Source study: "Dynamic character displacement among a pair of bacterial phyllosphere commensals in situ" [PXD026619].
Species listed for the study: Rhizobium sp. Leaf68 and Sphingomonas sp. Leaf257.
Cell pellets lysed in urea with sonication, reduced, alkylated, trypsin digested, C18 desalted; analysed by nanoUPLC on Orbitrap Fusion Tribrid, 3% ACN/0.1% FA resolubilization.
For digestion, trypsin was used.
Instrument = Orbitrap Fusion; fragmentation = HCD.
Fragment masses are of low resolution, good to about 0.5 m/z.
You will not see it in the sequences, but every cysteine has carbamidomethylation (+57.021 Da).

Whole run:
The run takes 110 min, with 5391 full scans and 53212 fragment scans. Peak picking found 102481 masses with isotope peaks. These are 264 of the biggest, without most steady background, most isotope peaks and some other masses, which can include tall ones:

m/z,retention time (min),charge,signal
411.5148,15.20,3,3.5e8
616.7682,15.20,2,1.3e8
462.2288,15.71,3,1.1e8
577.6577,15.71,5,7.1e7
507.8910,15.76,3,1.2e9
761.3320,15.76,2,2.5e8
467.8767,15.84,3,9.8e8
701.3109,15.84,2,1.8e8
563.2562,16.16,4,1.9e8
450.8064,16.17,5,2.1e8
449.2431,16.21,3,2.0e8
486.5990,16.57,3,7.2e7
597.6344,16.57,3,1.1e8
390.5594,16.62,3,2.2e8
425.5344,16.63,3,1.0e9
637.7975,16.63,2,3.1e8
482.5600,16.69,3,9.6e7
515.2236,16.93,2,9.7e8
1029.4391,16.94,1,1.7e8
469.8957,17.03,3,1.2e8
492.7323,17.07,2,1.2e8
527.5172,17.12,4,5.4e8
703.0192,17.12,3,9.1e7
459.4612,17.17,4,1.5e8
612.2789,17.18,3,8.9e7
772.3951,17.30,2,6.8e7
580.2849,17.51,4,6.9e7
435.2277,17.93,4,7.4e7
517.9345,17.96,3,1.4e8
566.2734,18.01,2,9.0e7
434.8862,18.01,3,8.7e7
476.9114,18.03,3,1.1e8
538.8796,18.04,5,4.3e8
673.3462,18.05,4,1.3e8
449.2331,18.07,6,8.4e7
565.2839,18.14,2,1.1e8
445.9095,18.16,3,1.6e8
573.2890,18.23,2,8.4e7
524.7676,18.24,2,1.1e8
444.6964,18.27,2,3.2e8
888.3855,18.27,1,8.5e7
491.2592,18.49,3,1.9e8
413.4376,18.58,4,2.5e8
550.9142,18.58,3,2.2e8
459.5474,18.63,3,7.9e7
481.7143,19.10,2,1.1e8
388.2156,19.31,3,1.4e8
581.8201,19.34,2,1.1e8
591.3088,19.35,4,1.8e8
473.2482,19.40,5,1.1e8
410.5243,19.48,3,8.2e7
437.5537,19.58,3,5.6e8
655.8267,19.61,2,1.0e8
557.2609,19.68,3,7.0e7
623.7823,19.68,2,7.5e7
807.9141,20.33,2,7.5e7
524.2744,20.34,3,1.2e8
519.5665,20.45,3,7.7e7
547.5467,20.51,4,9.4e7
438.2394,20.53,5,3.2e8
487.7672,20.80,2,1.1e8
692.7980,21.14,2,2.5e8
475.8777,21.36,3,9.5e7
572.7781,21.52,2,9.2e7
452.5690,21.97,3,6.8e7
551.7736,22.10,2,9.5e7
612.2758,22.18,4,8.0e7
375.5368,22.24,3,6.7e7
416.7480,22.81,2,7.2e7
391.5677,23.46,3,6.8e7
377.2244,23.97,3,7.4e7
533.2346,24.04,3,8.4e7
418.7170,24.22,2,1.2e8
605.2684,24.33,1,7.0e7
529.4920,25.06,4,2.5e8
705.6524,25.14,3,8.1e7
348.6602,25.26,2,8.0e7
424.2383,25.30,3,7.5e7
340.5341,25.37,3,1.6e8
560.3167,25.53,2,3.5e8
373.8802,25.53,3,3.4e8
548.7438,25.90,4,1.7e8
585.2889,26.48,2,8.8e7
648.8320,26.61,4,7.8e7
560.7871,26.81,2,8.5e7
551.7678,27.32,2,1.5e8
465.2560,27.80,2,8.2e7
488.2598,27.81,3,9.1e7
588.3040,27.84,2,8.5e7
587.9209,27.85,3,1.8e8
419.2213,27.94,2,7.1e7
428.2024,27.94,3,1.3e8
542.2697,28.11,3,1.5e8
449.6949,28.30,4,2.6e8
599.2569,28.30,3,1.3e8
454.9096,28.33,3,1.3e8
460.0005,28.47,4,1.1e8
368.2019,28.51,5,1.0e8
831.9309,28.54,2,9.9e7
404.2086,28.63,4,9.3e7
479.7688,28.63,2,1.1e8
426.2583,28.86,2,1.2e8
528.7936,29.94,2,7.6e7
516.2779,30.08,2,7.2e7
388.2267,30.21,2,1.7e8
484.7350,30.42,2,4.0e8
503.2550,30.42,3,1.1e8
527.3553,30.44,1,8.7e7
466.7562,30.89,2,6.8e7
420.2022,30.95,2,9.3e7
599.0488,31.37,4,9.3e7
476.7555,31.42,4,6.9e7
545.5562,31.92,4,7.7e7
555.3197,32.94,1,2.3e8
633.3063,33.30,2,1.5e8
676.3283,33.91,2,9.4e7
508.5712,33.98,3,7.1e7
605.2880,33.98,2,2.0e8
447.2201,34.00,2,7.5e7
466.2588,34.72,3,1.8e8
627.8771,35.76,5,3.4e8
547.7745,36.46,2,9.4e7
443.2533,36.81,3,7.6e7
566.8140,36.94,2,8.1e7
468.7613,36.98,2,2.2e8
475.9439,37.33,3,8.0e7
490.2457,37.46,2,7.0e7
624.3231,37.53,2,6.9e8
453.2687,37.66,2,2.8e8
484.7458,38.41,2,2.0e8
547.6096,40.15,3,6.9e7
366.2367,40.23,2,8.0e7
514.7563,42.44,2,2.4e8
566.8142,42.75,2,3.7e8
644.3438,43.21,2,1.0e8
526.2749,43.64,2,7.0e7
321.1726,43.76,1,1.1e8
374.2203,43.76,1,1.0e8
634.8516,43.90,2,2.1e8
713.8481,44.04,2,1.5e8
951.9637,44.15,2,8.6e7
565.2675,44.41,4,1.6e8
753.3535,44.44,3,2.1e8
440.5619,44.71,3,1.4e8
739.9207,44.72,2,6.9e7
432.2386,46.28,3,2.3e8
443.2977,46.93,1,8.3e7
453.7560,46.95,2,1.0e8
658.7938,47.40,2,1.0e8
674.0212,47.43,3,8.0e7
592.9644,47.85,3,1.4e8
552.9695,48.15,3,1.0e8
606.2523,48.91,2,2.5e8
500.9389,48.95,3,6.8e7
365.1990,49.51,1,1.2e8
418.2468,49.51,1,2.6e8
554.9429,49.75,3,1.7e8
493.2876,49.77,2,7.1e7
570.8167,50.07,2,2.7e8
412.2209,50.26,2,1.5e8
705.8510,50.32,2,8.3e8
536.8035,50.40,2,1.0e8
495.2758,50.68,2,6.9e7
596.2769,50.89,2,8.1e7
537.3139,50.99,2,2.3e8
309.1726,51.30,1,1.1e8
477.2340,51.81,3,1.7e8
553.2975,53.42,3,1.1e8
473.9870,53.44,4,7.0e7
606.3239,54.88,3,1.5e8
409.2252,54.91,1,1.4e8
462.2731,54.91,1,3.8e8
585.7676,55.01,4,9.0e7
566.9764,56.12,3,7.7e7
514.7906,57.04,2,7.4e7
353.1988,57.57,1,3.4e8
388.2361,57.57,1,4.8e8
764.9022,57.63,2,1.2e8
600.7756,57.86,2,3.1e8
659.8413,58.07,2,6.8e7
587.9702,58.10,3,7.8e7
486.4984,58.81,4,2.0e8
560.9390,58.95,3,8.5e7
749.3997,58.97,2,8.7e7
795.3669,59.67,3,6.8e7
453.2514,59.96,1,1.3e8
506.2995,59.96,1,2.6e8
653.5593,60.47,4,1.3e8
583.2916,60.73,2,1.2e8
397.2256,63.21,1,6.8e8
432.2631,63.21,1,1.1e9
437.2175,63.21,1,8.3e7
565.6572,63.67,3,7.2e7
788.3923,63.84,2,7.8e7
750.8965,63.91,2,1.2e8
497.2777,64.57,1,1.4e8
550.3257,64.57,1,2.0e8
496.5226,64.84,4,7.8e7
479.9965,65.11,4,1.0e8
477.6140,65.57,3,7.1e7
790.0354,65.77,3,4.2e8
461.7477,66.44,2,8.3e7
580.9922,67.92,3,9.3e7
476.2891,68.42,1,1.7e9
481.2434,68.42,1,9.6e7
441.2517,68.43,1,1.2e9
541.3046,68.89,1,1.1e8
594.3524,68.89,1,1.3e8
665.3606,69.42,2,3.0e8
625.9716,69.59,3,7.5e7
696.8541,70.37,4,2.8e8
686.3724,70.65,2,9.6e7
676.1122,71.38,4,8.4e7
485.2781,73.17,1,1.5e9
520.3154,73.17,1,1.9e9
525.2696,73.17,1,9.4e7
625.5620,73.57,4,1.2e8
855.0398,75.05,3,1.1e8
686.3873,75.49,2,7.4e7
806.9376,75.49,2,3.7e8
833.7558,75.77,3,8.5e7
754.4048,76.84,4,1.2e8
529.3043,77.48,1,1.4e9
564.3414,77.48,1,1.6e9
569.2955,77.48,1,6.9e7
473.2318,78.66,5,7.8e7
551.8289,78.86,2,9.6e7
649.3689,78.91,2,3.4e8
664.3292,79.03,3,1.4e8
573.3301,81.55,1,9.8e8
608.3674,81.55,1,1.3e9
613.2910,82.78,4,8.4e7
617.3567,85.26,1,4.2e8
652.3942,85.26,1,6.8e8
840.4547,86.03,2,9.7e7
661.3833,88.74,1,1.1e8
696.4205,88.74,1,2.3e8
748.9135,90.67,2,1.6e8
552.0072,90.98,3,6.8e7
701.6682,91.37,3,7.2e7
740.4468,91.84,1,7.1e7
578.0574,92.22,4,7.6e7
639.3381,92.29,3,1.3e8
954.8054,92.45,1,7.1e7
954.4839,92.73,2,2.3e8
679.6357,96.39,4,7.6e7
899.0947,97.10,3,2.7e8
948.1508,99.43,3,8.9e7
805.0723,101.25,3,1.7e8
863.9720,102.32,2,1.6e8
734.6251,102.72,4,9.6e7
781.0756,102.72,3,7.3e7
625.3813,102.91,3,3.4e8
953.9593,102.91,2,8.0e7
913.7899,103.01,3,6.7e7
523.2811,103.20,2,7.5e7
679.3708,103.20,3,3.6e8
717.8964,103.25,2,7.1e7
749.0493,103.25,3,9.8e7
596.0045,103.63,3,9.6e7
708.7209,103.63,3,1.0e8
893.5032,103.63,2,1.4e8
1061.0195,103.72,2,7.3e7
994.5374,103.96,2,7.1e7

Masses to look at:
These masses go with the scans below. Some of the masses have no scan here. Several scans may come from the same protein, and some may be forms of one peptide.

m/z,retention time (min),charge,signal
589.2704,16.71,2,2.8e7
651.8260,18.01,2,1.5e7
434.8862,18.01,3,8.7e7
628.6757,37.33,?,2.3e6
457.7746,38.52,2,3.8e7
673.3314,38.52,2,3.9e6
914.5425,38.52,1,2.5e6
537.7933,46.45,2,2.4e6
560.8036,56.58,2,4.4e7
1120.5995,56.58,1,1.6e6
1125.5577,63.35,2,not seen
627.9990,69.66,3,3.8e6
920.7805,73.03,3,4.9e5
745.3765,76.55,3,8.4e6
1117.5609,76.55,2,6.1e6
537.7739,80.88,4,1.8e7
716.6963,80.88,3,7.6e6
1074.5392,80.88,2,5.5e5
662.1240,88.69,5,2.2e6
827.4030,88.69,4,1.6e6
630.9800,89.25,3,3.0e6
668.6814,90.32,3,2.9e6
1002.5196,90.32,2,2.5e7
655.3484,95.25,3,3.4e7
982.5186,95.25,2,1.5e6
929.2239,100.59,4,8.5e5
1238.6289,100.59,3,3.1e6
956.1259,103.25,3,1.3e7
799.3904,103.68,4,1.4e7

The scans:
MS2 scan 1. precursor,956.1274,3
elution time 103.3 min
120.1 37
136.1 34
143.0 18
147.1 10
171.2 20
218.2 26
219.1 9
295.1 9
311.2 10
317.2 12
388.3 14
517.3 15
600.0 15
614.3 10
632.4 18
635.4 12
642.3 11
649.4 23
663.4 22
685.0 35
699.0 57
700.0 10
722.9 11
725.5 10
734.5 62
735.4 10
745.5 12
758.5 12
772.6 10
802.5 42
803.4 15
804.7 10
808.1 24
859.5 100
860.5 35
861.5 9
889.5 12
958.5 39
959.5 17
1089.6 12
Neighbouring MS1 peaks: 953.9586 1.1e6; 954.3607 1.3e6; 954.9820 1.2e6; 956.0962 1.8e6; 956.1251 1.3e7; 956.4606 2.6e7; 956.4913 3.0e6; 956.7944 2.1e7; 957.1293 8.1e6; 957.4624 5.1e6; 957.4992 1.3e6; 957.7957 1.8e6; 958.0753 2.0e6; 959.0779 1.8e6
Fragment assignments:
* 147.1 = y1 +K
* 218.2 = y2 +A
* 317.2 = y3 +V
* 388.3 = y4 +A
* 517.3 = y5 +E
* 632.4 = y6 +D
* 745.5 = y7 +I
* 802.5 = y8 +G
* 859.5 = y9 +G
* 958.5 = y10 +V
* 1089.6 = y11 +M
* 171.2 = b2 +AV
* 663.4 = b12++
* 699.0 = b13++ +A
* 734.5 = b14++ +A
* 808.1 = b15++ +F
* 889.5 = b16++ +Y
* 614.3 = y6-H2O
* 725.5 = b14-H2O++
* 120.1 = Imm-F
* 136.1 = Imm-Y
* 803.4 = y8 iso1
* 860.5 = y9 iso1
* 959.5 = y10 iso1
Sequence: AVVDGEYDHLPEAAFYMVGGIDEAVAK (almost certain)
From: ATP synthase subunit beta (atpD, A0A147J474, Sphingomonas sanguinis)

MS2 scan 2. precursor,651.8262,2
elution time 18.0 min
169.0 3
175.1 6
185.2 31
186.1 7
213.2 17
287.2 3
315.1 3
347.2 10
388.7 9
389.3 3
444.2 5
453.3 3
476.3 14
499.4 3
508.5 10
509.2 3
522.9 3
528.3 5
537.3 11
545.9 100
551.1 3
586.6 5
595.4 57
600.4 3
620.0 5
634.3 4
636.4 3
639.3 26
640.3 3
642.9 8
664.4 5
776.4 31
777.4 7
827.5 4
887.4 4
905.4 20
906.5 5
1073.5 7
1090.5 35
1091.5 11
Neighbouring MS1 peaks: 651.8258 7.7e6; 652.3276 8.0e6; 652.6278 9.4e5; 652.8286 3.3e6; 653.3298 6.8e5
Fragment assignments:
* 175.1 = y1 +R
* 347.2 = y3 +TA
* 476.3 = y4 +E
* 639.3 = y5 +Y
* 776.4 = y6 +H
* 388.7 = y6++
* 905.4 = y7 +E
* 453.3 = y7++
* 1090.5 = y9 +GQ
* 545.9 = y9++
* 595.4 = y10++ +V
* 213.2 = b2 +IV
* 664.4 = b6
* 827.5 = b7 +Y
* 887.4 = y7-H2O
* 444.2 = y7-H2O++
* 508.5 = y8-H2O++
* 1073.5 = y9-NH3
* 509.2 = b5-H2O
* 185.2 = a2
* 499.4 = a5
* 636.4 = a6
* 642.9 = precursor-H2O++
* 640.3 = y5 iso1
* 777.4 = y6 iso1
* 906.5 = y7 iso1
* 1091.5 = y9 iso1
Sequence: IVGQEHYETAR (almost certain)
From: ATP synthase subunit beta (atpD, A0A147J474, Sphingomonas sanguinis)

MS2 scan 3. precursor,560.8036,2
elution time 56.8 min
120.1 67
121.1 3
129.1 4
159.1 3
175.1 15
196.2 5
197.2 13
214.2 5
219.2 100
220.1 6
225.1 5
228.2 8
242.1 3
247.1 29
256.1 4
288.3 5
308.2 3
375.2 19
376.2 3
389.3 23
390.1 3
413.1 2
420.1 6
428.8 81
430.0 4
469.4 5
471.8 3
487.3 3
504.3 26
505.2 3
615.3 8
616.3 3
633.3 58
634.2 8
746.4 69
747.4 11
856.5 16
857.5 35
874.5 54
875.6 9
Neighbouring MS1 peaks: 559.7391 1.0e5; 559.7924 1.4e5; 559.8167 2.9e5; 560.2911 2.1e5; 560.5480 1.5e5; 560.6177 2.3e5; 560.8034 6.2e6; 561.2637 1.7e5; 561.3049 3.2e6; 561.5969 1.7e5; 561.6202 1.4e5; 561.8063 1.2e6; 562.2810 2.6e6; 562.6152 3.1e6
Fragment assignments:
* 175.1 = y1 +R
* 288.3 = y2 +I
* 389.3 = y3 +T
* 504.3 = y4 +D
* 633.3 = y5 +E
* 746.4 = y6 +I
* 874.5 = y7 +Q
* 247.1 = b2 +FV
* 375.2 = b3 +Q
* 615.3 = y5-H2O
* 308.2 = y5-H2O++
* 856.5 = y7-H2O
* 857.5 = y7-NH3
* 428.8 = y7-H2O++
* 219.2 = a2
* 376.2 = b3 iso1
* 390.1 = y3 iso1
* 505.2 = y4 iso1
* 634.2 = y5 iso1
* 747.4 = y6 iso1
* 875.6 = y7 iso1
Sequence: FVQIEDTIR (almost certain)
From: ATP synthase subunit beta (atpD, A0A147J474, Sphingomonas sanguinis)

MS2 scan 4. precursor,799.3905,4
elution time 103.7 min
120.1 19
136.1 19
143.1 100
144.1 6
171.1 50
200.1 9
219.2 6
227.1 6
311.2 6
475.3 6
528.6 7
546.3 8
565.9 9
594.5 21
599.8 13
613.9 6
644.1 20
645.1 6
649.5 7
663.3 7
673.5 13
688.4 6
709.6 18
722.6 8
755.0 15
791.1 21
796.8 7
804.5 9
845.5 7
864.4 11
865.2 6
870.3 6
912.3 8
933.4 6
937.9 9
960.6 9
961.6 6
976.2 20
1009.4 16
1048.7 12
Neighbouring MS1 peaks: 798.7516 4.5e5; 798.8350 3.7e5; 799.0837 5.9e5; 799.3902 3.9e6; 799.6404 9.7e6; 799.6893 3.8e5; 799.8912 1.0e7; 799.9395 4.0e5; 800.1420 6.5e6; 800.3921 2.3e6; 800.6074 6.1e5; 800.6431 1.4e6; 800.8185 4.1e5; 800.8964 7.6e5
Against scan 1, the neutral mass is about 328.17 Da heavier. The peaks in common include that scan's b2 and b12++. Moved by the same mass: that scan's y1 to 475.3 (y4 here), y2 to 546.3 (y5 here), y5 to 845.5 (y8 here), y6 to 960.6 (y9 here).
Fragment assignments:
* 475.3 = y4
* 546.3 = y5 +A
* 845.5 = y8 +EAV
* 960.6 = y9 +D
* 565.9 = y11++ +GI
* 644.1 = y13++ +VG
* 709.6 = y14++ +M
* 791.1 = y15++ +Y
* 864.4 = y16++ +F
* 1048.7 = y20++
* 976.2 = y27+++
* 171.1 = b2 +AV
* 663.3 = b12++
* 143.1 = a2
* 594.5 = y12++ or y17-H2O+++
* 120.1 = Imm-F
* 136.1 = Imm-Y
* 961.6 = y9 iso1
Sequence: AVVDGEYDHLPEAAFYMVGGIDEAVAKAEK (almost certain)
From: ATP synthase subunit beta (atpD, A0A147J474, Sphingomonas sanguinis)

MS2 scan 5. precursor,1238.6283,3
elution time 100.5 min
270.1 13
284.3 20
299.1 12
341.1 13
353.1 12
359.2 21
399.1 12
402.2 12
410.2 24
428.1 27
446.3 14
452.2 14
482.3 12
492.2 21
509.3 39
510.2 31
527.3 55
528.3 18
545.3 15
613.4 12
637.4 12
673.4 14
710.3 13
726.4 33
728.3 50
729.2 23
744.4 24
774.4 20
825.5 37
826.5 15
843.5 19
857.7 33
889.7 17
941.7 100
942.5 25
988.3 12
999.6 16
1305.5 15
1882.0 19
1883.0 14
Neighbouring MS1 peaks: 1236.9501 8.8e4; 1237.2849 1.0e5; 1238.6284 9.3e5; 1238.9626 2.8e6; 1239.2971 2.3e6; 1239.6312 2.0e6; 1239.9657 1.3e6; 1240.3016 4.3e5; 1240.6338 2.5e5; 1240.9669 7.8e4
Fragment assignments:
* 402.2 = y3 +LNR
* 774.4 = y7
* 857.7 = y16++
* 1882.0 = y18 +PA
* 941.7 = y18++
* 1305.5 = y25++
* 359.2 = b4
* 446.3 = b5 +S
* 545.3 = b6 +V
* 673.4 = b7 +Q
* 744.4 = b8 +A
* 843.5 = b9 +V
* 637.4 = b13++
* 341.1 = b4-H2O
* 428.1 = b5-H2O
* 527.3 = b6-H2O
* 726.4 = b8-H2O
* 825.5 = b9-H2O
* 528.3 = b6-H2O iso1
* 1883.0 = y18 iso1
Sequence: GSITSVQAVYVPADDLTDPAPATSFAHLDATTVLNR (highly likely)
From: ATP synthase subunit beta (atpD, A0A147J474, Sphingomonas sanguinis)

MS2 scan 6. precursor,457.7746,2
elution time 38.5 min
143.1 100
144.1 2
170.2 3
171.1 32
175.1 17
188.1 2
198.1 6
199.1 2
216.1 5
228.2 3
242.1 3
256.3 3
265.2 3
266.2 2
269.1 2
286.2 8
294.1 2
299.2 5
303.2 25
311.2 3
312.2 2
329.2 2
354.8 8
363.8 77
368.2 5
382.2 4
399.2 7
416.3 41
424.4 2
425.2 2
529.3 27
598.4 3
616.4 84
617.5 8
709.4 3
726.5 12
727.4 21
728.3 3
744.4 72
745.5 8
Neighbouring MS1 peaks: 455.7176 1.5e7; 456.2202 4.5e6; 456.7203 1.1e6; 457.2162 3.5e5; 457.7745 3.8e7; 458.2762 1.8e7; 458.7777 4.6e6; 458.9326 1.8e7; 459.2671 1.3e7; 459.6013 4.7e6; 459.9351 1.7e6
Fragment assignments:
* 175.1 = y1 +R
* 303.2 = y2 +Q
* 416.3 = y3 +L
* 529.3 = y4 +L
* 265.2 = y4++
* 616.4 = y5 +S
* 744.4 = y6 +Q
* 171.1 = b2 +AV
* 299.2 = b3 +Q
* 286.2 = y2-NH3
* 399.2 = y3-NH3
* 598.4 = y5-H2O
* 726.5 = y6-H2O
* 727.4 = y6-NH3
* 363.8 = y6-H2O++
* 368.2 = b4-H2O
* 143.1 = a2
* 617.5 = y5 iso1
* 728.3 = y6-NH3 iso1
* 745.5 = y6 iso1
Sequence: AVQSLLQR (almost certain)
From: ATP synthase subunit beta (atpD, A0A147J474, Sphingomonas sanguinis)

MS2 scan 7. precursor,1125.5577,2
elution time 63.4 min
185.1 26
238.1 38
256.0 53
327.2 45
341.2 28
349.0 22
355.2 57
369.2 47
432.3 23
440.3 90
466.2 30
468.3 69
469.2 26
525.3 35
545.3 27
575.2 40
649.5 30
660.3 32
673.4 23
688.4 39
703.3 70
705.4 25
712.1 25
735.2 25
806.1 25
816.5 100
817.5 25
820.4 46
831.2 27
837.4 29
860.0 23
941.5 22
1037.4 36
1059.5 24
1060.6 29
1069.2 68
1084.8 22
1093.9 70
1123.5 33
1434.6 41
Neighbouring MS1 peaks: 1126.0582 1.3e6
Fragment assignments:
* 432.3 = y3 +QER
* 545.3 = y4 +L
* 673.4 = y6 +GA
* 820.4 = y7 +M(ox)
* 1123.5 = y10 +STD
* 1434.6 = y13 +PTL
* 941.5 = y17++
* 1069.2 = y20++ +PSA
* 369.2 = b4
* 468.3 = b5 +V
* 525.3 = b6 +G
* 688.4 = b7 +Y
* 816.5 = b8 +Q
* 341.2 = a4
* 440.3 = a5
* 660.3 = y12-H2O++ or a7
* 469.2 = b5 iso1
* 817.5 = b8 iso1
Sequence: IPSAVGYQPTLSTDM(ox)GALQER (almost certain)
From: ATP synthase subunit beta (atpD, A0A147J474, Sphingomonas sanguinis)

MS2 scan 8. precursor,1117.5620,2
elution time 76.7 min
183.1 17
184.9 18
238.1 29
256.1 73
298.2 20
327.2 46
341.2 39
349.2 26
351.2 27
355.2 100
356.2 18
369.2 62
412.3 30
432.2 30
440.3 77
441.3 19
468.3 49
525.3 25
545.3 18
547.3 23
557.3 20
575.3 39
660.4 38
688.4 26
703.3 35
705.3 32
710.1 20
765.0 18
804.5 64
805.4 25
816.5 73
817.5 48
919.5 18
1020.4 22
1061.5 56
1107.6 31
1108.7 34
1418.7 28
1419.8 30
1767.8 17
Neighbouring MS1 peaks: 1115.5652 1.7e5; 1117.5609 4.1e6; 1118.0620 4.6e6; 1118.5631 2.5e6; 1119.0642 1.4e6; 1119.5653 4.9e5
Relative to scan 7, this peptide measures about 15.99 Da lighter. Shared peaks include scan 7's b4, b5, b6, b7, b8, y3 and y4. Shifted by that mass, divided by the ion's charge: scan 7's y7 to 804.5, y10 to 1107.6, y13 to 1418.7, y20++ to 1061.5.
Fragment assignments:
* 432.2 = y3 +QER
* 545.3 = y4 +L
* 804.5 = y7 +MGA
* 919.5 = y8 +D
* 1020.4 = y9 +T
* 1107.6 = y10 +S
* 1418.7 = y13 +PTL
* 710.1 = y13++
* 1061.5 = y20++
* 298.2 = b3 +IPS
* 369.2 = b4 +A
* 468.3 = b5 +V
* 525.3 = b6 +G
* 688.4 = b7 +Y
* 816.5 = b8 +Q
* 765.0 = y14-H2O++
* 351.2 = b4-H2O
* 183.1 = a2
* 341.2 = a4
* 440.3 = a5
* 660.4 = a7
* 1108.7 = precursor-H2O++
* 805.4 = y7 iso1
* 817.5 = b8 iso1
* 1419.8 = y13 iso1
Sequence: IPSAVGYQPTLSTDMGALQER (almost certain)
From: ATP synthase subunit beta (atpD, A0A147J474, Sphingomonas sanguinis)

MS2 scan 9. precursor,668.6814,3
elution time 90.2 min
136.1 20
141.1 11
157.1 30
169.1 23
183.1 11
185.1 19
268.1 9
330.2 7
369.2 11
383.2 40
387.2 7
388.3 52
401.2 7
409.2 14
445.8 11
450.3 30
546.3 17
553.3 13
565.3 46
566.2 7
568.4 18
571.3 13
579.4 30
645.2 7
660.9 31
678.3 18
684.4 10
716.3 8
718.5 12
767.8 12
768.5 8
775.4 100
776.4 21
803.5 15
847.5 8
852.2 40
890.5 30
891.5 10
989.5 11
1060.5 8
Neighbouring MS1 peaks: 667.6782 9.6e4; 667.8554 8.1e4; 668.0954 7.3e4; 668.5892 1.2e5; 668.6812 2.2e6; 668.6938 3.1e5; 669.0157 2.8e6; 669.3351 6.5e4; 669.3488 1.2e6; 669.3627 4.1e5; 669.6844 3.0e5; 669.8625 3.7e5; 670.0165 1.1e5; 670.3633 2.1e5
Fragment assignments:
* 450.3 = y4
* 565.3 = y5 +D
* 678.3 = y6 +L
* 775.4 = y7 +P
* 388.3 = y7++
* 890.5 = y8 +D
* 445.8 = y8++
* 989.5 = y9 +V
* 1060.5 = y10 +A
* 579.4 = y11++ +P
* 660.9 = y12++ +Y
* 185.1 = b2 +AI
* 401.2 = b4 +SE
* 571.3 = b6 +LG
* 684.4 = b7 +I
* 847.5 = b8 +Y
* 383.2 = b4-H2O
* 553.3 = b6-H2O
* 157.1 = a2 or y1-H2O
* 136.1 = Imm-Y
* 566.2 = y5 iso1
* 776.4 = y7 iso1
* 891.5 = y8 iso1
Sequence: AISELGIYPAVDPLDSTSR (almost certain)
From: ATP synthase subunit beta (atpD, A0A147J474, Sphingomonas sanguinis)

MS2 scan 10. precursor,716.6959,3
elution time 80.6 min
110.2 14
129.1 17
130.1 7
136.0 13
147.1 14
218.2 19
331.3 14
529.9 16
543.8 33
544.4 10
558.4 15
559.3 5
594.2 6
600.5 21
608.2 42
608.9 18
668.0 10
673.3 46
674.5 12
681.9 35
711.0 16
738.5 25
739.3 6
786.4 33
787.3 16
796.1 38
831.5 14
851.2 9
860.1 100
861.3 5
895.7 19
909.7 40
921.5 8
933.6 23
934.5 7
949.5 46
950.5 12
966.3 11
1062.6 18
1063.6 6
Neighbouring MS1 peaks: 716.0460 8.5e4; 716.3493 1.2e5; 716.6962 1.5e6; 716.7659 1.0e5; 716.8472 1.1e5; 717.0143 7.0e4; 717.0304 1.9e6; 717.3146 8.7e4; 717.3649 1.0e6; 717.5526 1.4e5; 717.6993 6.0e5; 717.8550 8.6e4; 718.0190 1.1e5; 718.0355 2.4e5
Fragment assignments:
* 147.1 = y1 +K
* 218.2 = y2 +A
* 331.3 = y3 +I
* 558.4 = y6 +AGV
* 933.6 = y9 +FLD
* 1062.6 = y10 +E
* 600.5 = y11++ +H
* 786.4 = b7
* 949.5 = b8 +Y
* 543.8 = b9++ +H
* 608.2 = b10++ +E
* 831.5 = b14++
* 860.1 = b15++ +G
* 909.7 = b16++ +V
* 966.3 = b17++ +I
* 668.0 = b18+++ +A
* 129.1 = y1-H2O
* 851.2 = b15-H2O++
* 921.5 = a8
* 673.3 = b6 or y7
* 681.9 = b11++ or y12++
* 738.5 = y13++ or b12++
* 796.1 = y14++ or b13++
* 711.0 = precursor-H2O+++
* 136.0 = Imm-Y
* 559.3 = y6 iso1
* 787.3 = b7 iso1
* 934.5 = y9 iso1
* 950.5 = b8 iso1
* 1063.6 = y10 iso1
Sequence: TREGNDLYHEFLDAGVIAK (almost certain)
From: ATP synthase subunit beta (atpD, A0A147J474, Sphingomonas sanguinis)

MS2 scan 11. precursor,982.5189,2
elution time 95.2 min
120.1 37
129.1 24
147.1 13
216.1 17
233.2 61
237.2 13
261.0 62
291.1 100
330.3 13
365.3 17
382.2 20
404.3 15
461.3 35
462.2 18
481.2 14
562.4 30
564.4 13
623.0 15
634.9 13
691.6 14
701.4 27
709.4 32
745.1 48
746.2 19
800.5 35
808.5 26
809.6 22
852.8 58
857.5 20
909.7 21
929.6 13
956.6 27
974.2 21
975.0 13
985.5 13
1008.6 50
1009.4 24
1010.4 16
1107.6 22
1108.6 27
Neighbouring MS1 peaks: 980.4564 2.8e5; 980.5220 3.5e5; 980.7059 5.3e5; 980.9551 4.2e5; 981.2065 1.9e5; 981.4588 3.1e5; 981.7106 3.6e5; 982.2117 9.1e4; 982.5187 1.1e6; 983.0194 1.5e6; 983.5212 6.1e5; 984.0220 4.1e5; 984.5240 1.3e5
Fragment assignments:
* 147.1 = y1 +K
* 291.1 = y3 +SG
* 404.3 = y4 +I
* 461.3 = y5 +G
* 562.4 = y6 +T
* 709.4 = y7 +F
* 808.5 = y8 +V
* 1008.6 = y10 +AE
* 1107.6 = y11 +V
* 623.0 = y12++ +H
* 745.1 = y14++ +PF
* 852.8 = y16++ +SQ
* 261.0 = b2 +FL
* 857.5 = b7
* 956.6 = b8 +V
* 129.1 = y1-H2O
* 330.3 = b3-H2O
* 233.2 = a2
* 1009.4 = y10 iso1
Sequence: FLSQPFHVAEVFTGISGK (almost certain)
From: ATP synthase subunit beta (atpD, A0A147J474, Sphingomonas sanguinis)

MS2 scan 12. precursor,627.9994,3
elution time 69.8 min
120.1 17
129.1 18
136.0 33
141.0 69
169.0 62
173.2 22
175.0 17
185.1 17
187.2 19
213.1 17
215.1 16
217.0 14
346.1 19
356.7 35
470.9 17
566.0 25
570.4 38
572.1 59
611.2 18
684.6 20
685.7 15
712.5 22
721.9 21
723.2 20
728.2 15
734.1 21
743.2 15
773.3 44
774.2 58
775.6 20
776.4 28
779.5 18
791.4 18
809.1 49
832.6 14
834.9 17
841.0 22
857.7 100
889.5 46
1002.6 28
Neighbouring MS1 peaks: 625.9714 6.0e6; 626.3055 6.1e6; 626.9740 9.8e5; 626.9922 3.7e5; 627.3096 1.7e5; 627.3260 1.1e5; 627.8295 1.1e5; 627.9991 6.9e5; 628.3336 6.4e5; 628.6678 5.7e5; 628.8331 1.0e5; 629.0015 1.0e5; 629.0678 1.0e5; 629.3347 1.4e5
Fragment assignments:
* 175.0 = y1 +R
* 774.2 = y7
* 889.5 = y8 +D
* 1002.6 = y9 +L
* 570.4 = y10++ +H
* 773.3 = y14++
* 809.1 = y15++ +A
* 857.7 = y16++ +P
* 572.1 = y16+++
* 169.0 = b2 +PA
* 743.2 = b8
* 141.0 = a2
* 120.1 = Imm-F
Sequence: PAPATSFAHLDATTVLNR (almost certain)
From: ATP synthase subunit beta (atpD, A0A147J474, Sphingomonas sanguinis)

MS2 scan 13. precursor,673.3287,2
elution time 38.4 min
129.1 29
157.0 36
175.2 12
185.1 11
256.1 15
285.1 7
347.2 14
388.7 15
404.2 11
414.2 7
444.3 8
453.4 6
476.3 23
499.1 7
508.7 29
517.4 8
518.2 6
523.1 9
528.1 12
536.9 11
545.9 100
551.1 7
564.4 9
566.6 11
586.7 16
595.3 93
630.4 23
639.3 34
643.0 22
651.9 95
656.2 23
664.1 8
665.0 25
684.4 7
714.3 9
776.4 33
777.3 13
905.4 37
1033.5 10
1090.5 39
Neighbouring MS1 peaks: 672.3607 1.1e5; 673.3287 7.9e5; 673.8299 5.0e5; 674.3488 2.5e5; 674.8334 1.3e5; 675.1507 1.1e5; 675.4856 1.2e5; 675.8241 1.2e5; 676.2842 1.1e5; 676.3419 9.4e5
Compared with scan 2, this peptide measures about 43.01 Da heavier. Recurring here: scan 2's y5, y6, y6++, y7, y7++, y9, y9++ and y10++. Shifted by that mass: scan 2's b2 to 256.1.
Fragment assignments:
* 175.2 = y1 +R
* 347.2 = y3 +TA
* 476.3 = y4 +E
* 639.3 = y5 +Y
* 776.4 = y6 +H
* 388.7 = y6++
* 905.4 = y7 +E
* 453.4 = y7++
* 1033.5 = y8 +Q
* 517.4 = y8++
* 1090.5 = y9 +G
* 545.9 = y9++
* 595.3 = y10++ +V
* 157.0 = b1 +(carb)-I
* 256.1 = b2 +V
* 444.3 = y7-H2O++
* 536.9 = y9-H2O++
* 129.1 = a1
* 285.1 = a3
* 777.3 = y6 iso1
Sequence: (carb)-IVGQEHYETAR (highly likely)
From: ATP synthase subunit beta (atpD, A0A147J474, Sphingomonas sanguinis)

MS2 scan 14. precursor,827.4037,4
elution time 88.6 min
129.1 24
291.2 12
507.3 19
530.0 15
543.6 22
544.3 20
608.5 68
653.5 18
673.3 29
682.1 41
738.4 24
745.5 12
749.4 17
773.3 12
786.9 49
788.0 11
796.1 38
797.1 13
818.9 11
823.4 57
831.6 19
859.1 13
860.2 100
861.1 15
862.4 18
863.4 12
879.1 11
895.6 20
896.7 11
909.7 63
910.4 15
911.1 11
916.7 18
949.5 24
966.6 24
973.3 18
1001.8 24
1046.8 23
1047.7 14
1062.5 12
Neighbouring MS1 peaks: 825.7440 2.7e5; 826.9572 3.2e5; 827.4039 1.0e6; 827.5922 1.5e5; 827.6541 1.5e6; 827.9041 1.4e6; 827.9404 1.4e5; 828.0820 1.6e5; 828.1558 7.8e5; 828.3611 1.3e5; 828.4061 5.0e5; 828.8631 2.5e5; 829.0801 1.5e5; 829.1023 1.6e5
Against scan 10, this peptide measures about 1158.52 Da heavier. Recurring here: that scan's b8, b10++, b14++, b15++ and b16++.
Fragment assignments:
* 291.2 = y3 +GSK
* 507.3 = y5 +SE
* 862.4 = y9
* 1062.5 = y11 +AE
* 653.5 = y13++ +KD
* 745.5 = y15++ +IA
* 859.1 = y18++ +AGV
* 916.7 = y19++ +D
* 973.3 = y20++ +L
* 1046.8 = y21++ +F
* 786.9 = y23+++ +HE
* 879.1 = y25+++ +LY
* 673.3 = b6
* 949.5 = b8 +LY
* 608.5 = b10++ +HE
* 682.1 = b11++ +F
* 738.4 = b12++ +L
* 796.1 = b13++ +D
* 831.6 = b14++ +A
* 860.2 = b15++ +G
* 909.7 = b16++ +V
* 1001.8 = b18++ +IA
* 749.4 = b20+++ +KD
* 129.1 = y1-H2O
* 863.4 = y9 iso1
Sequence: TREGNDLYHEFLDAGVIAKDAEGNAISEGSK (almost certain)
From: ATP synthase subunit beta (atpD, A0A147J474, Sphingomonas sanguinis)

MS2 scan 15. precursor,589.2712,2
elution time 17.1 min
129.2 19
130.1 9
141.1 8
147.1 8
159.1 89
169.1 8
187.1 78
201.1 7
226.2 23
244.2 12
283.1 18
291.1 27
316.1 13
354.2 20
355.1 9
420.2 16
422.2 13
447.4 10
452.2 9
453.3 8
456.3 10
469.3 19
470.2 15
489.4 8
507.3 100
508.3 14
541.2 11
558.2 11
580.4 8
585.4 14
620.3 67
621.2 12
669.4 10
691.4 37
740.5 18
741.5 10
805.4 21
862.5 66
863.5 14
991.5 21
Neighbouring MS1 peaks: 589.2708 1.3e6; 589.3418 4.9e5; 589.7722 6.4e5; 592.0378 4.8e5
Against scan 14, the neutral mass is about 2129.06 Da lighter. Shared peaks include scan 14's y3, y5 and y9.
Fragment assignments:
* 147.1 = y1 +K
* 291.1 = y3 +GS
* 420.2 = y4 +E
* 507.3 = y5 +S
* 620.3 = y6 +I
* 691.4 = y7 +A
* 805.4 = y8 +N
* 862.5 = y9 +G
* 991.5 = y10 +E
* 187.1 = b2 +DA
* 316.1 = b3 +E
* 558.2 = b6 +GNA
* 129.2 = y1-H2O
* 489.4 = y5-H2O
* 169.1 = b2-H2O
* 469.3 = b5-H2O
* 541.2 = b6-NH3
* 159.1 = a2
* 580.4 = precursor-H2O++
* 508.3 = y5 iso1
* 621.2 = y6 iso1
* 863.5 = y9 iso1
Sequence: DAEGNAISEGSK (almost certain)
From: ATP synthase subunit beta (atpD, A0A147J474, Sphingomonas sanguinis)

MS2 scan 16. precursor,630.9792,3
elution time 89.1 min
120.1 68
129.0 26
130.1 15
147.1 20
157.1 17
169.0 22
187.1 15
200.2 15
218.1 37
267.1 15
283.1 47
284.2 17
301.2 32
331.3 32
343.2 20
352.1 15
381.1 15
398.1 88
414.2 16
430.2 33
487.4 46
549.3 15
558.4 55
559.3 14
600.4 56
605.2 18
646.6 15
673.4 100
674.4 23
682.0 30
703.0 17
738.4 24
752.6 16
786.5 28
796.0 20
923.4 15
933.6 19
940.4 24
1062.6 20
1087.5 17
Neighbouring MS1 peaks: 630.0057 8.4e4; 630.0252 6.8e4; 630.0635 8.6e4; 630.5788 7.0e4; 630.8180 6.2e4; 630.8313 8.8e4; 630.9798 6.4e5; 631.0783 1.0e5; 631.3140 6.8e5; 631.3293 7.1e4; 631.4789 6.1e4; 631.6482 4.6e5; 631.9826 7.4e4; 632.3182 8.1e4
Relative to scan 10, the neutral mass is about 257.15 Da lighter. Shared peaks include scan 10's y1, y2, y3, y6, y9, y10 and y11++. Moved by the same mass, divided by the ion's charge: that scan's b14++ to 703.0 (b12++ here).
Fragment assignments:
* 147.1 = y1 +K
* 218.1 = y2 +A
* 331.3 = y3 +I
* 430.2 = y4 +V
* 487.4 = y5 +G
* 558.4 = y6 +A
* 673.4 = y7 +D
* 786.5 = y8 +L
* 933.6 = y9 +F
* 1062.6 = y10 +E
* 600.4 = y11++ +H
* 682.0 = y12++ +Y
* 738.4 = y13++ +L
* 796.0 = y14++ +D
* 187.1 = b2 +EG
* 301.2 = b3 +N
* 703.0 = b12++
* 129.0 = y1-H2O
* 200.2 = y2-H2O
* 169.0 = b2-H2O
* 283.1 = b3-H2O
* 398.1 = b4-H2O
* 940.4 = b8-H2O
* 1087.5 = b9-H2O
* 120.1 = Imm-F
* 559.3 = y6 iso1
* 674.4 = y7 iso1
Sequence: EGNDLYHEFLDAGVIAK (almost certain)
From: ATP synthase subunit beta (atpD, A0A147J474, Sphingomonas sanguinis)

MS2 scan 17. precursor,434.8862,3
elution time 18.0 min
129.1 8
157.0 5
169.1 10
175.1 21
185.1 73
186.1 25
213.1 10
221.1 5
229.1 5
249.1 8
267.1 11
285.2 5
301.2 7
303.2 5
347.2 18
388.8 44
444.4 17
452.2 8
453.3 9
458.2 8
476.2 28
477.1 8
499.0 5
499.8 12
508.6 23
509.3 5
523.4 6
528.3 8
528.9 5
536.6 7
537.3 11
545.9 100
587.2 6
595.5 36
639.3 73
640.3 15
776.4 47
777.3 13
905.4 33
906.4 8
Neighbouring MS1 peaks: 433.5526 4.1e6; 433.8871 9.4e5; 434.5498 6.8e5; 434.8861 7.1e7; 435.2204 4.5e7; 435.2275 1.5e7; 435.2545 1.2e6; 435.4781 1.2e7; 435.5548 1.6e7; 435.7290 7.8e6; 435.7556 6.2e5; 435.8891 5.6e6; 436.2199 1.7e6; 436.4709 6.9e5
The same neutral mass as scan 2, at another charge and at about the same time. Recurring here: scan 2's y4, y5, y6, y6++, y7, y7++, y9++ and y10++.
Fragment assignments:
* 175.1 = y1 +R
* 347.2 = y3 +TA
* 476.2 = y4 +E
* 639.3 = y5 +Y
* 776.4 = y6 +H
* 388.8 = y6++
* 905.4 = y7 +E
* 453.3 = y7++
* 545.9 = y9++ +GQ
* 595.5 = y10++ +V
* 213.1 = b2 +IV
* 157.0 = y1-H2O
* 229.1 = y2-NH3
* 458.2 = y4-H2O
* 444.4 = y7-H2O++
* 185.1 = a2
* 477.1 = y4 iso1
* 640.3 = y5 iso1
* 777.3 = y6 iso1
* 906.4 = y7 iso1
Sequence: IVGQEHYETAR (almost certain)
From: ATP synthase subunit beta (atpD, A0A147J474, Sphingomonas sanguinis)

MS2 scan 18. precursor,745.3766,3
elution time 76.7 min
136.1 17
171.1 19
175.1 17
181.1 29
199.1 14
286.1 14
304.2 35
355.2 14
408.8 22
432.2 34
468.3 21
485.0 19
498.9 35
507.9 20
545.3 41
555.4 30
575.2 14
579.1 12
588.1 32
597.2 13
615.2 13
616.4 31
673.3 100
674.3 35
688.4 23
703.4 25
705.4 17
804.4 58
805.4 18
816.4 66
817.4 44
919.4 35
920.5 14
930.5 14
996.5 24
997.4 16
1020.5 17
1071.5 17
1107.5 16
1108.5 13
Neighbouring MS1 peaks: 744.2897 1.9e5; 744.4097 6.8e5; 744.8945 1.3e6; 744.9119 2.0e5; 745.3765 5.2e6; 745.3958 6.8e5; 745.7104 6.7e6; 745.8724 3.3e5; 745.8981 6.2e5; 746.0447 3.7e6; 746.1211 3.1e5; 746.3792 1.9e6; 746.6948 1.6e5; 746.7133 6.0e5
The same neutral mass as scan 8, at another charge and at about the same time. The peaks in common include that scan's b7, b8, y3, y4, y7, y8, y9 and y10.
Fragment assignments:
* 175.1 = y1 +R
* 304.2 = y2 +E
* 432.2 = y3 +Q
* 545.3 = y4 +L
* 616.4 = y5 +A
* 673.3 = y6 +G
* 804.4 = y7 +M
* 919.4 = y8 +D
* 1020.5 = y9 +T
* 1107.5 = y10 +S
* 468.3 = b5
* 688.4 = b7 +GY
* 816.4 = b8 +Q
* 408.8 = b8++
* 507.9 = b10++ +PT
* 286.1 = y2-H2O
* 996.5 = b10-H2O
* 498.9 = b10-H2O++
* 555.4 = b11-H2O++
* 136.1 = Imm-Y
* 674.3 = y6 iso1
* 805.4 = y7 iso1
* 817.4 = b8 iso1
* 920.5 = y8 iso1
* 997.4 = b10-H2O iso1
* 1108.5 = y10 iso1
Sequence: IPSAVGYQPTLSTDMGALQER (almost certain)
From: ATP synthase subunit beta (atpD, A0A147J474, Sphingomonas sanguinis)

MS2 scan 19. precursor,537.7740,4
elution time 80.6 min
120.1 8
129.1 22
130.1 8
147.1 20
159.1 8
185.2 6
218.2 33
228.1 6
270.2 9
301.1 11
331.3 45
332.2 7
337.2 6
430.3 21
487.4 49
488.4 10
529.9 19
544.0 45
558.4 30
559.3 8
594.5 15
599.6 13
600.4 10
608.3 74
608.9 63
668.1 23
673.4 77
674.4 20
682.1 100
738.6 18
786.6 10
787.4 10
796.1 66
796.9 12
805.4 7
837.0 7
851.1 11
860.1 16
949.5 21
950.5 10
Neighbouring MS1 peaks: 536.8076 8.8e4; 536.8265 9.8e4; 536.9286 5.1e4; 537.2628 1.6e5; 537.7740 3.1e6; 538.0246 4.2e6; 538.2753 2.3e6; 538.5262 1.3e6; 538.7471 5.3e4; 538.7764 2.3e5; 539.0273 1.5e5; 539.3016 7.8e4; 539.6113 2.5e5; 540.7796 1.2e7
The same neutral mass as scan 10, in a different charge state and at about the same time. The peaks in common include that scan's b9++, b10++, b15++, b18+++, y1, y2, y3 and y6.
Fragment assignments:
* 147.1 = y1 +K
* 218.2 = y2 +A
* 331.3 = y3 +I
* 430.3 = y4 +V
* 487.4 = y5 +G
* 558.4 = y6 +A
* 673.4 = y7 +D
* 786.6 = y8 +L
* 949.5 = b8
* 544.0 = b9++ +H
* 608.3 = b10++ +E
* 860.1 = b15++
* 668.1 = b18+++ +VIA
* 129.1 = y1-H2O
* 185.2 = b3-H2O++
* 851.1 = b15-H2O++
* 682.1 = y12++ or b11++
* 738.6 = y13++ or b12++
* 796.1 = y14++ or b13++
* 120.1 = Imm-F
* 488.4 = y5 iso1
* 559.3 = y6 iso1
* 674.4 = y7 iso1
* 950.5 = b8 iso1
Sequence: TREGNDLYHEFLDAGVIAK (almost certain)
From: ATP synthase subunit beta (atpD, A0A147J474, Sphingomonas sanguinis)

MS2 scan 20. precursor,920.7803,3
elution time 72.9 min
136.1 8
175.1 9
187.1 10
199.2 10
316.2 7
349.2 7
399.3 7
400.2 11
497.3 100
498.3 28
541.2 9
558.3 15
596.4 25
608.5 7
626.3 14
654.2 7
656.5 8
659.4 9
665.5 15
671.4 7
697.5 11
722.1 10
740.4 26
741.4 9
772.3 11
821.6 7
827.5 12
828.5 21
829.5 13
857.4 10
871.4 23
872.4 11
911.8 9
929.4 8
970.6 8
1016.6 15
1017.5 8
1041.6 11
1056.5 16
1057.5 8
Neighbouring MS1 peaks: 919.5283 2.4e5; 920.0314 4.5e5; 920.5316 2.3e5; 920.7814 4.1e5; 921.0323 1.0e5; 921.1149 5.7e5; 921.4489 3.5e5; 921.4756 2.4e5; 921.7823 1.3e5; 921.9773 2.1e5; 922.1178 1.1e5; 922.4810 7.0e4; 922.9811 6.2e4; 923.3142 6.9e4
Relative to scan 15, the neutral mass is about 1582.79 Da heavier. The peaks in common include that scan's b2, b3 and b6.
Fragment assignments:
* 175.1 = y1 +R
* 400.2 = y4 +PGA
* 497.3 = y5 +P
* 626.3 = y6 +E
* 740.4 = y7 +N
* 871.4 = y8 +M
* 1056.5 = y10 +GQ
* 697.5 = y20+++
* 187.1 = b2 +DA
* 316.2 = b3 +E
* 558.3 = b6 +GNA
* 671.4 = b7 +I
* 665.5 = b14++
* 722.1 = b15++ +L
* 608.5 = y6-H2O
* 541.2 = b6-NH3
* 654.2 = b7-NH3
* 656.5 = b14-H2O++
* 136.1 = Imm-Y
* 498.3 = y5 iso1
* 872.4 = y8 iso1
* 1057.5 = y10 iso1
Sequence: DAEGNAISEGSKVALVYGQMNEPPGAR (almost certain)
From: ATP synthase subunit beta (atpD, A0A147J474, Sphingomonas sanguinis)

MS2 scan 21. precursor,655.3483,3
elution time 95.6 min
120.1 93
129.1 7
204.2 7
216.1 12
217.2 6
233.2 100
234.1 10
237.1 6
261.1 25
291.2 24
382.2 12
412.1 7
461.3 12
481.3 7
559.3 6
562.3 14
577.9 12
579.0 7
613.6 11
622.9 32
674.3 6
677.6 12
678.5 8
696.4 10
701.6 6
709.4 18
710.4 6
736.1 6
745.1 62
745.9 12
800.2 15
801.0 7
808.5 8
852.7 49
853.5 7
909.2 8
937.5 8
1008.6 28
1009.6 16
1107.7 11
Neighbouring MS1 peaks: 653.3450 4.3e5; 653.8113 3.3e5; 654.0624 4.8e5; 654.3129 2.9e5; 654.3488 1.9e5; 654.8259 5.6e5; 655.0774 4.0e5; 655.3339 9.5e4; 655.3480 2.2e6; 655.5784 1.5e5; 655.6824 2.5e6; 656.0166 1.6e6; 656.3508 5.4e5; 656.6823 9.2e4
The same neutral mass as scan 11, at another charge and at about the same time. Recurring here: scan 11's y6, y7, y8, y10, y11, y12++, y14++ and y16++.
Fragment assignments:
* 204.2 = y2 +GK
* 291.2 = y3 +S
* 461.3 = y5 +GI
* 562.3 = y6 +T
* 709.4 = y7 +F
* 808.5 = y8 +V
* 937.5 = y9 +E
* 1008.6 = y10 +A
* 1107.7 = y11 +V
* 622.9 = y12++ +H
* 696.4 = y13++ +F
* 745.1 = y14++ +P
* 852.7 = y16++ +SQ
* 909.2 = y17++ +L
* 261.1 = b2 +FL
* 129.1 = y1-H2O
* 736.1 = y14-H2O++
* 233.2 = a2
* 120.1 = Imm-F
* 710.4 = y7 iso1
Sequence: FLSQPFHVAEVFTGISGK (almost certain)
From: ATP synthase subunit beta (atpD, A0A147J474, Sphingomonas sanguinis)

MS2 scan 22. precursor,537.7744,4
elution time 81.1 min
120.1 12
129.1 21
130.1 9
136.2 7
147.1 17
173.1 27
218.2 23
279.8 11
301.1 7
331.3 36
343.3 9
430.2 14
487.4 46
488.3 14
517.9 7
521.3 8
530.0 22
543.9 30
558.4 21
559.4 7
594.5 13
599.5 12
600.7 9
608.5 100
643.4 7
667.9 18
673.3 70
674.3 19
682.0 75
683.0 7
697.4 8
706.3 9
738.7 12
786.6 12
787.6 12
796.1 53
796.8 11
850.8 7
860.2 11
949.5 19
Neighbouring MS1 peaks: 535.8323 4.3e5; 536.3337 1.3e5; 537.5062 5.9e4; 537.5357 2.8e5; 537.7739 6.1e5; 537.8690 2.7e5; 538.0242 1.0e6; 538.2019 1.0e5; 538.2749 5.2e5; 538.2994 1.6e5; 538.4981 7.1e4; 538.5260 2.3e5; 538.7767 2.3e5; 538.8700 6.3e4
Same precursor as scan 19 and at about the same time. The peaks in common include scan 19's b15++, y1, y2, y3, y4, y5, y6 and y8.
Fragment assignments:
* 147.1 = y1 +K
* 218.2 = y2 +A
* 331.3 = y3 +I
* 430.2 = y4 +V
* 487.4 = y5 +G
* 558.4 = y6 +A
* 786.6 = y8 +LD
* 949.5 = b8
* 543.9 = b9++ +H
* 608.5 = b10++ +E
* 860.2 = b15++
* 129.1 = y1-H2O
* 599.5 = b10-H2O++
* 850.8 = b15-H2O++
* 279.8 = b5++ or y6++
* 673.3 = b6 or y7
* 682.0 = y12++ or b11++
* 738.7 = y13++ or b12++
* 796.1 = y14++ or b13++
* 120.1 = Imm-F
* 136.2 = Imm-Y
* 488.3 = y5 iso1
* 559.4 = y6 iso1
Sequence: TREGNDLYHEFLDAGVIAK (almost certain)
From: ATP synthase subunit beta (atpD, A0A147J474, Sphingomonas sanguinis)

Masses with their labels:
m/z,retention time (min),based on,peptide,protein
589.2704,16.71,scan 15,DAEGNAISEGSK,atpD
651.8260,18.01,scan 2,IVGQEHYETAR,atpD
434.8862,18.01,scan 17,IVGQEHYETAR,atpD
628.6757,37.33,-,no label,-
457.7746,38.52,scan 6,AVQSLLQR,atpD
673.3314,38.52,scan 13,(carb)-IVGQEHYETAR,atpD
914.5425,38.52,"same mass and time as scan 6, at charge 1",AVQSLLQR,atpD
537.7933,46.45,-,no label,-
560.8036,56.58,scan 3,FVQIEDTIR,atpD
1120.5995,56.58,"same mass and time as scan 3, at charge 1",FVQIEDTIR,atpD
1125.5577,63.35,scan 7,IPSAVGYQPTLSTDM(ox)GALQER,atpD
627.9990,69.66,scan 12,PAPATSFAHLDATTVLNR,atpD
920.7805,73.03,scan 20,DAEGNAISEGSKVALVYGQMNEPPGAR,atpD
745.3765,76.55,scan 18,IPSAVGYQPTLSTDMGALQER,atpD
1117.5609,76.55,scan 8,IPSAVGYQPTLSTDMGALQER,atpD
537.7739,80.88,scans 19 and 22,TREGNDLYHEFLDAGVIAK,atpD
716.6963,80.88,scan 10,TREGNDLYHEFLDAGVIAK,atpD
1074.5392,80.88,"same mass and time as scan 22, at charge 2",TREGNDLYHEFLDAGVIAK,atpD
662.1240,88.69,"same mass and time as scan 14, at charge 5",TREGNDLYHEFLDAGVIAKDAEGNAISEGSK,atpD
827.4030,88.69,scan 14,TREGNDLYHEFLDAGVIAKDAEGNAISEGSK,atpD
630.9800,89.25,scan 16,EGNDLYHEFLDAGVIAK,atpD
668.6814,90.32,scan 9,AISELGIYPAVDPLDSTSR,atpD
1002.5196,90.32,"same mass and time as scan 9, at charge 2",AISELGIYPAVDPLDSTSR,atpD
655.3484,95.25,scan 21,FLSQPFHVAEVFTGISGK,atpD
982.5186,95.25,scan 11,FLSQPFHVAEVFTGISGK,atpD
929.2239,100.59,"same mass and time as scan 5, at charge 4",GSITSVQAVYVPADDLTDPAPATSFAHLDATTVLNR,atpD
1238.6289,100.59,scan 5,GSITSVQAVYVPADDLTDPAPATSFAHLDATTVLNR,atpD
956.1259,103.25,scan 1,AVVDGEYDHLPEAAFYMVGGIDEAVAK,atpD
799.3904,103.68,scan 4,AVVDGEYDHLPEAAFYMVGGIDEAVAKAEK,atpD

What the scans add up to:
- Scans 1, 2, 3, 4, 5, 6, 7, 8, 9, 10, 11, 12, 13, 14, 15, 16, 17, 18, 19, 20, 21 and 22: 15 peptides of ATP synthase subunit beta (atpD, A0A147J474, Sphingomonas sanguinis). These scans cover residues 197-242, 288-308, 315-369, 375-393, 426-452 and 456-485 of its 490 residues.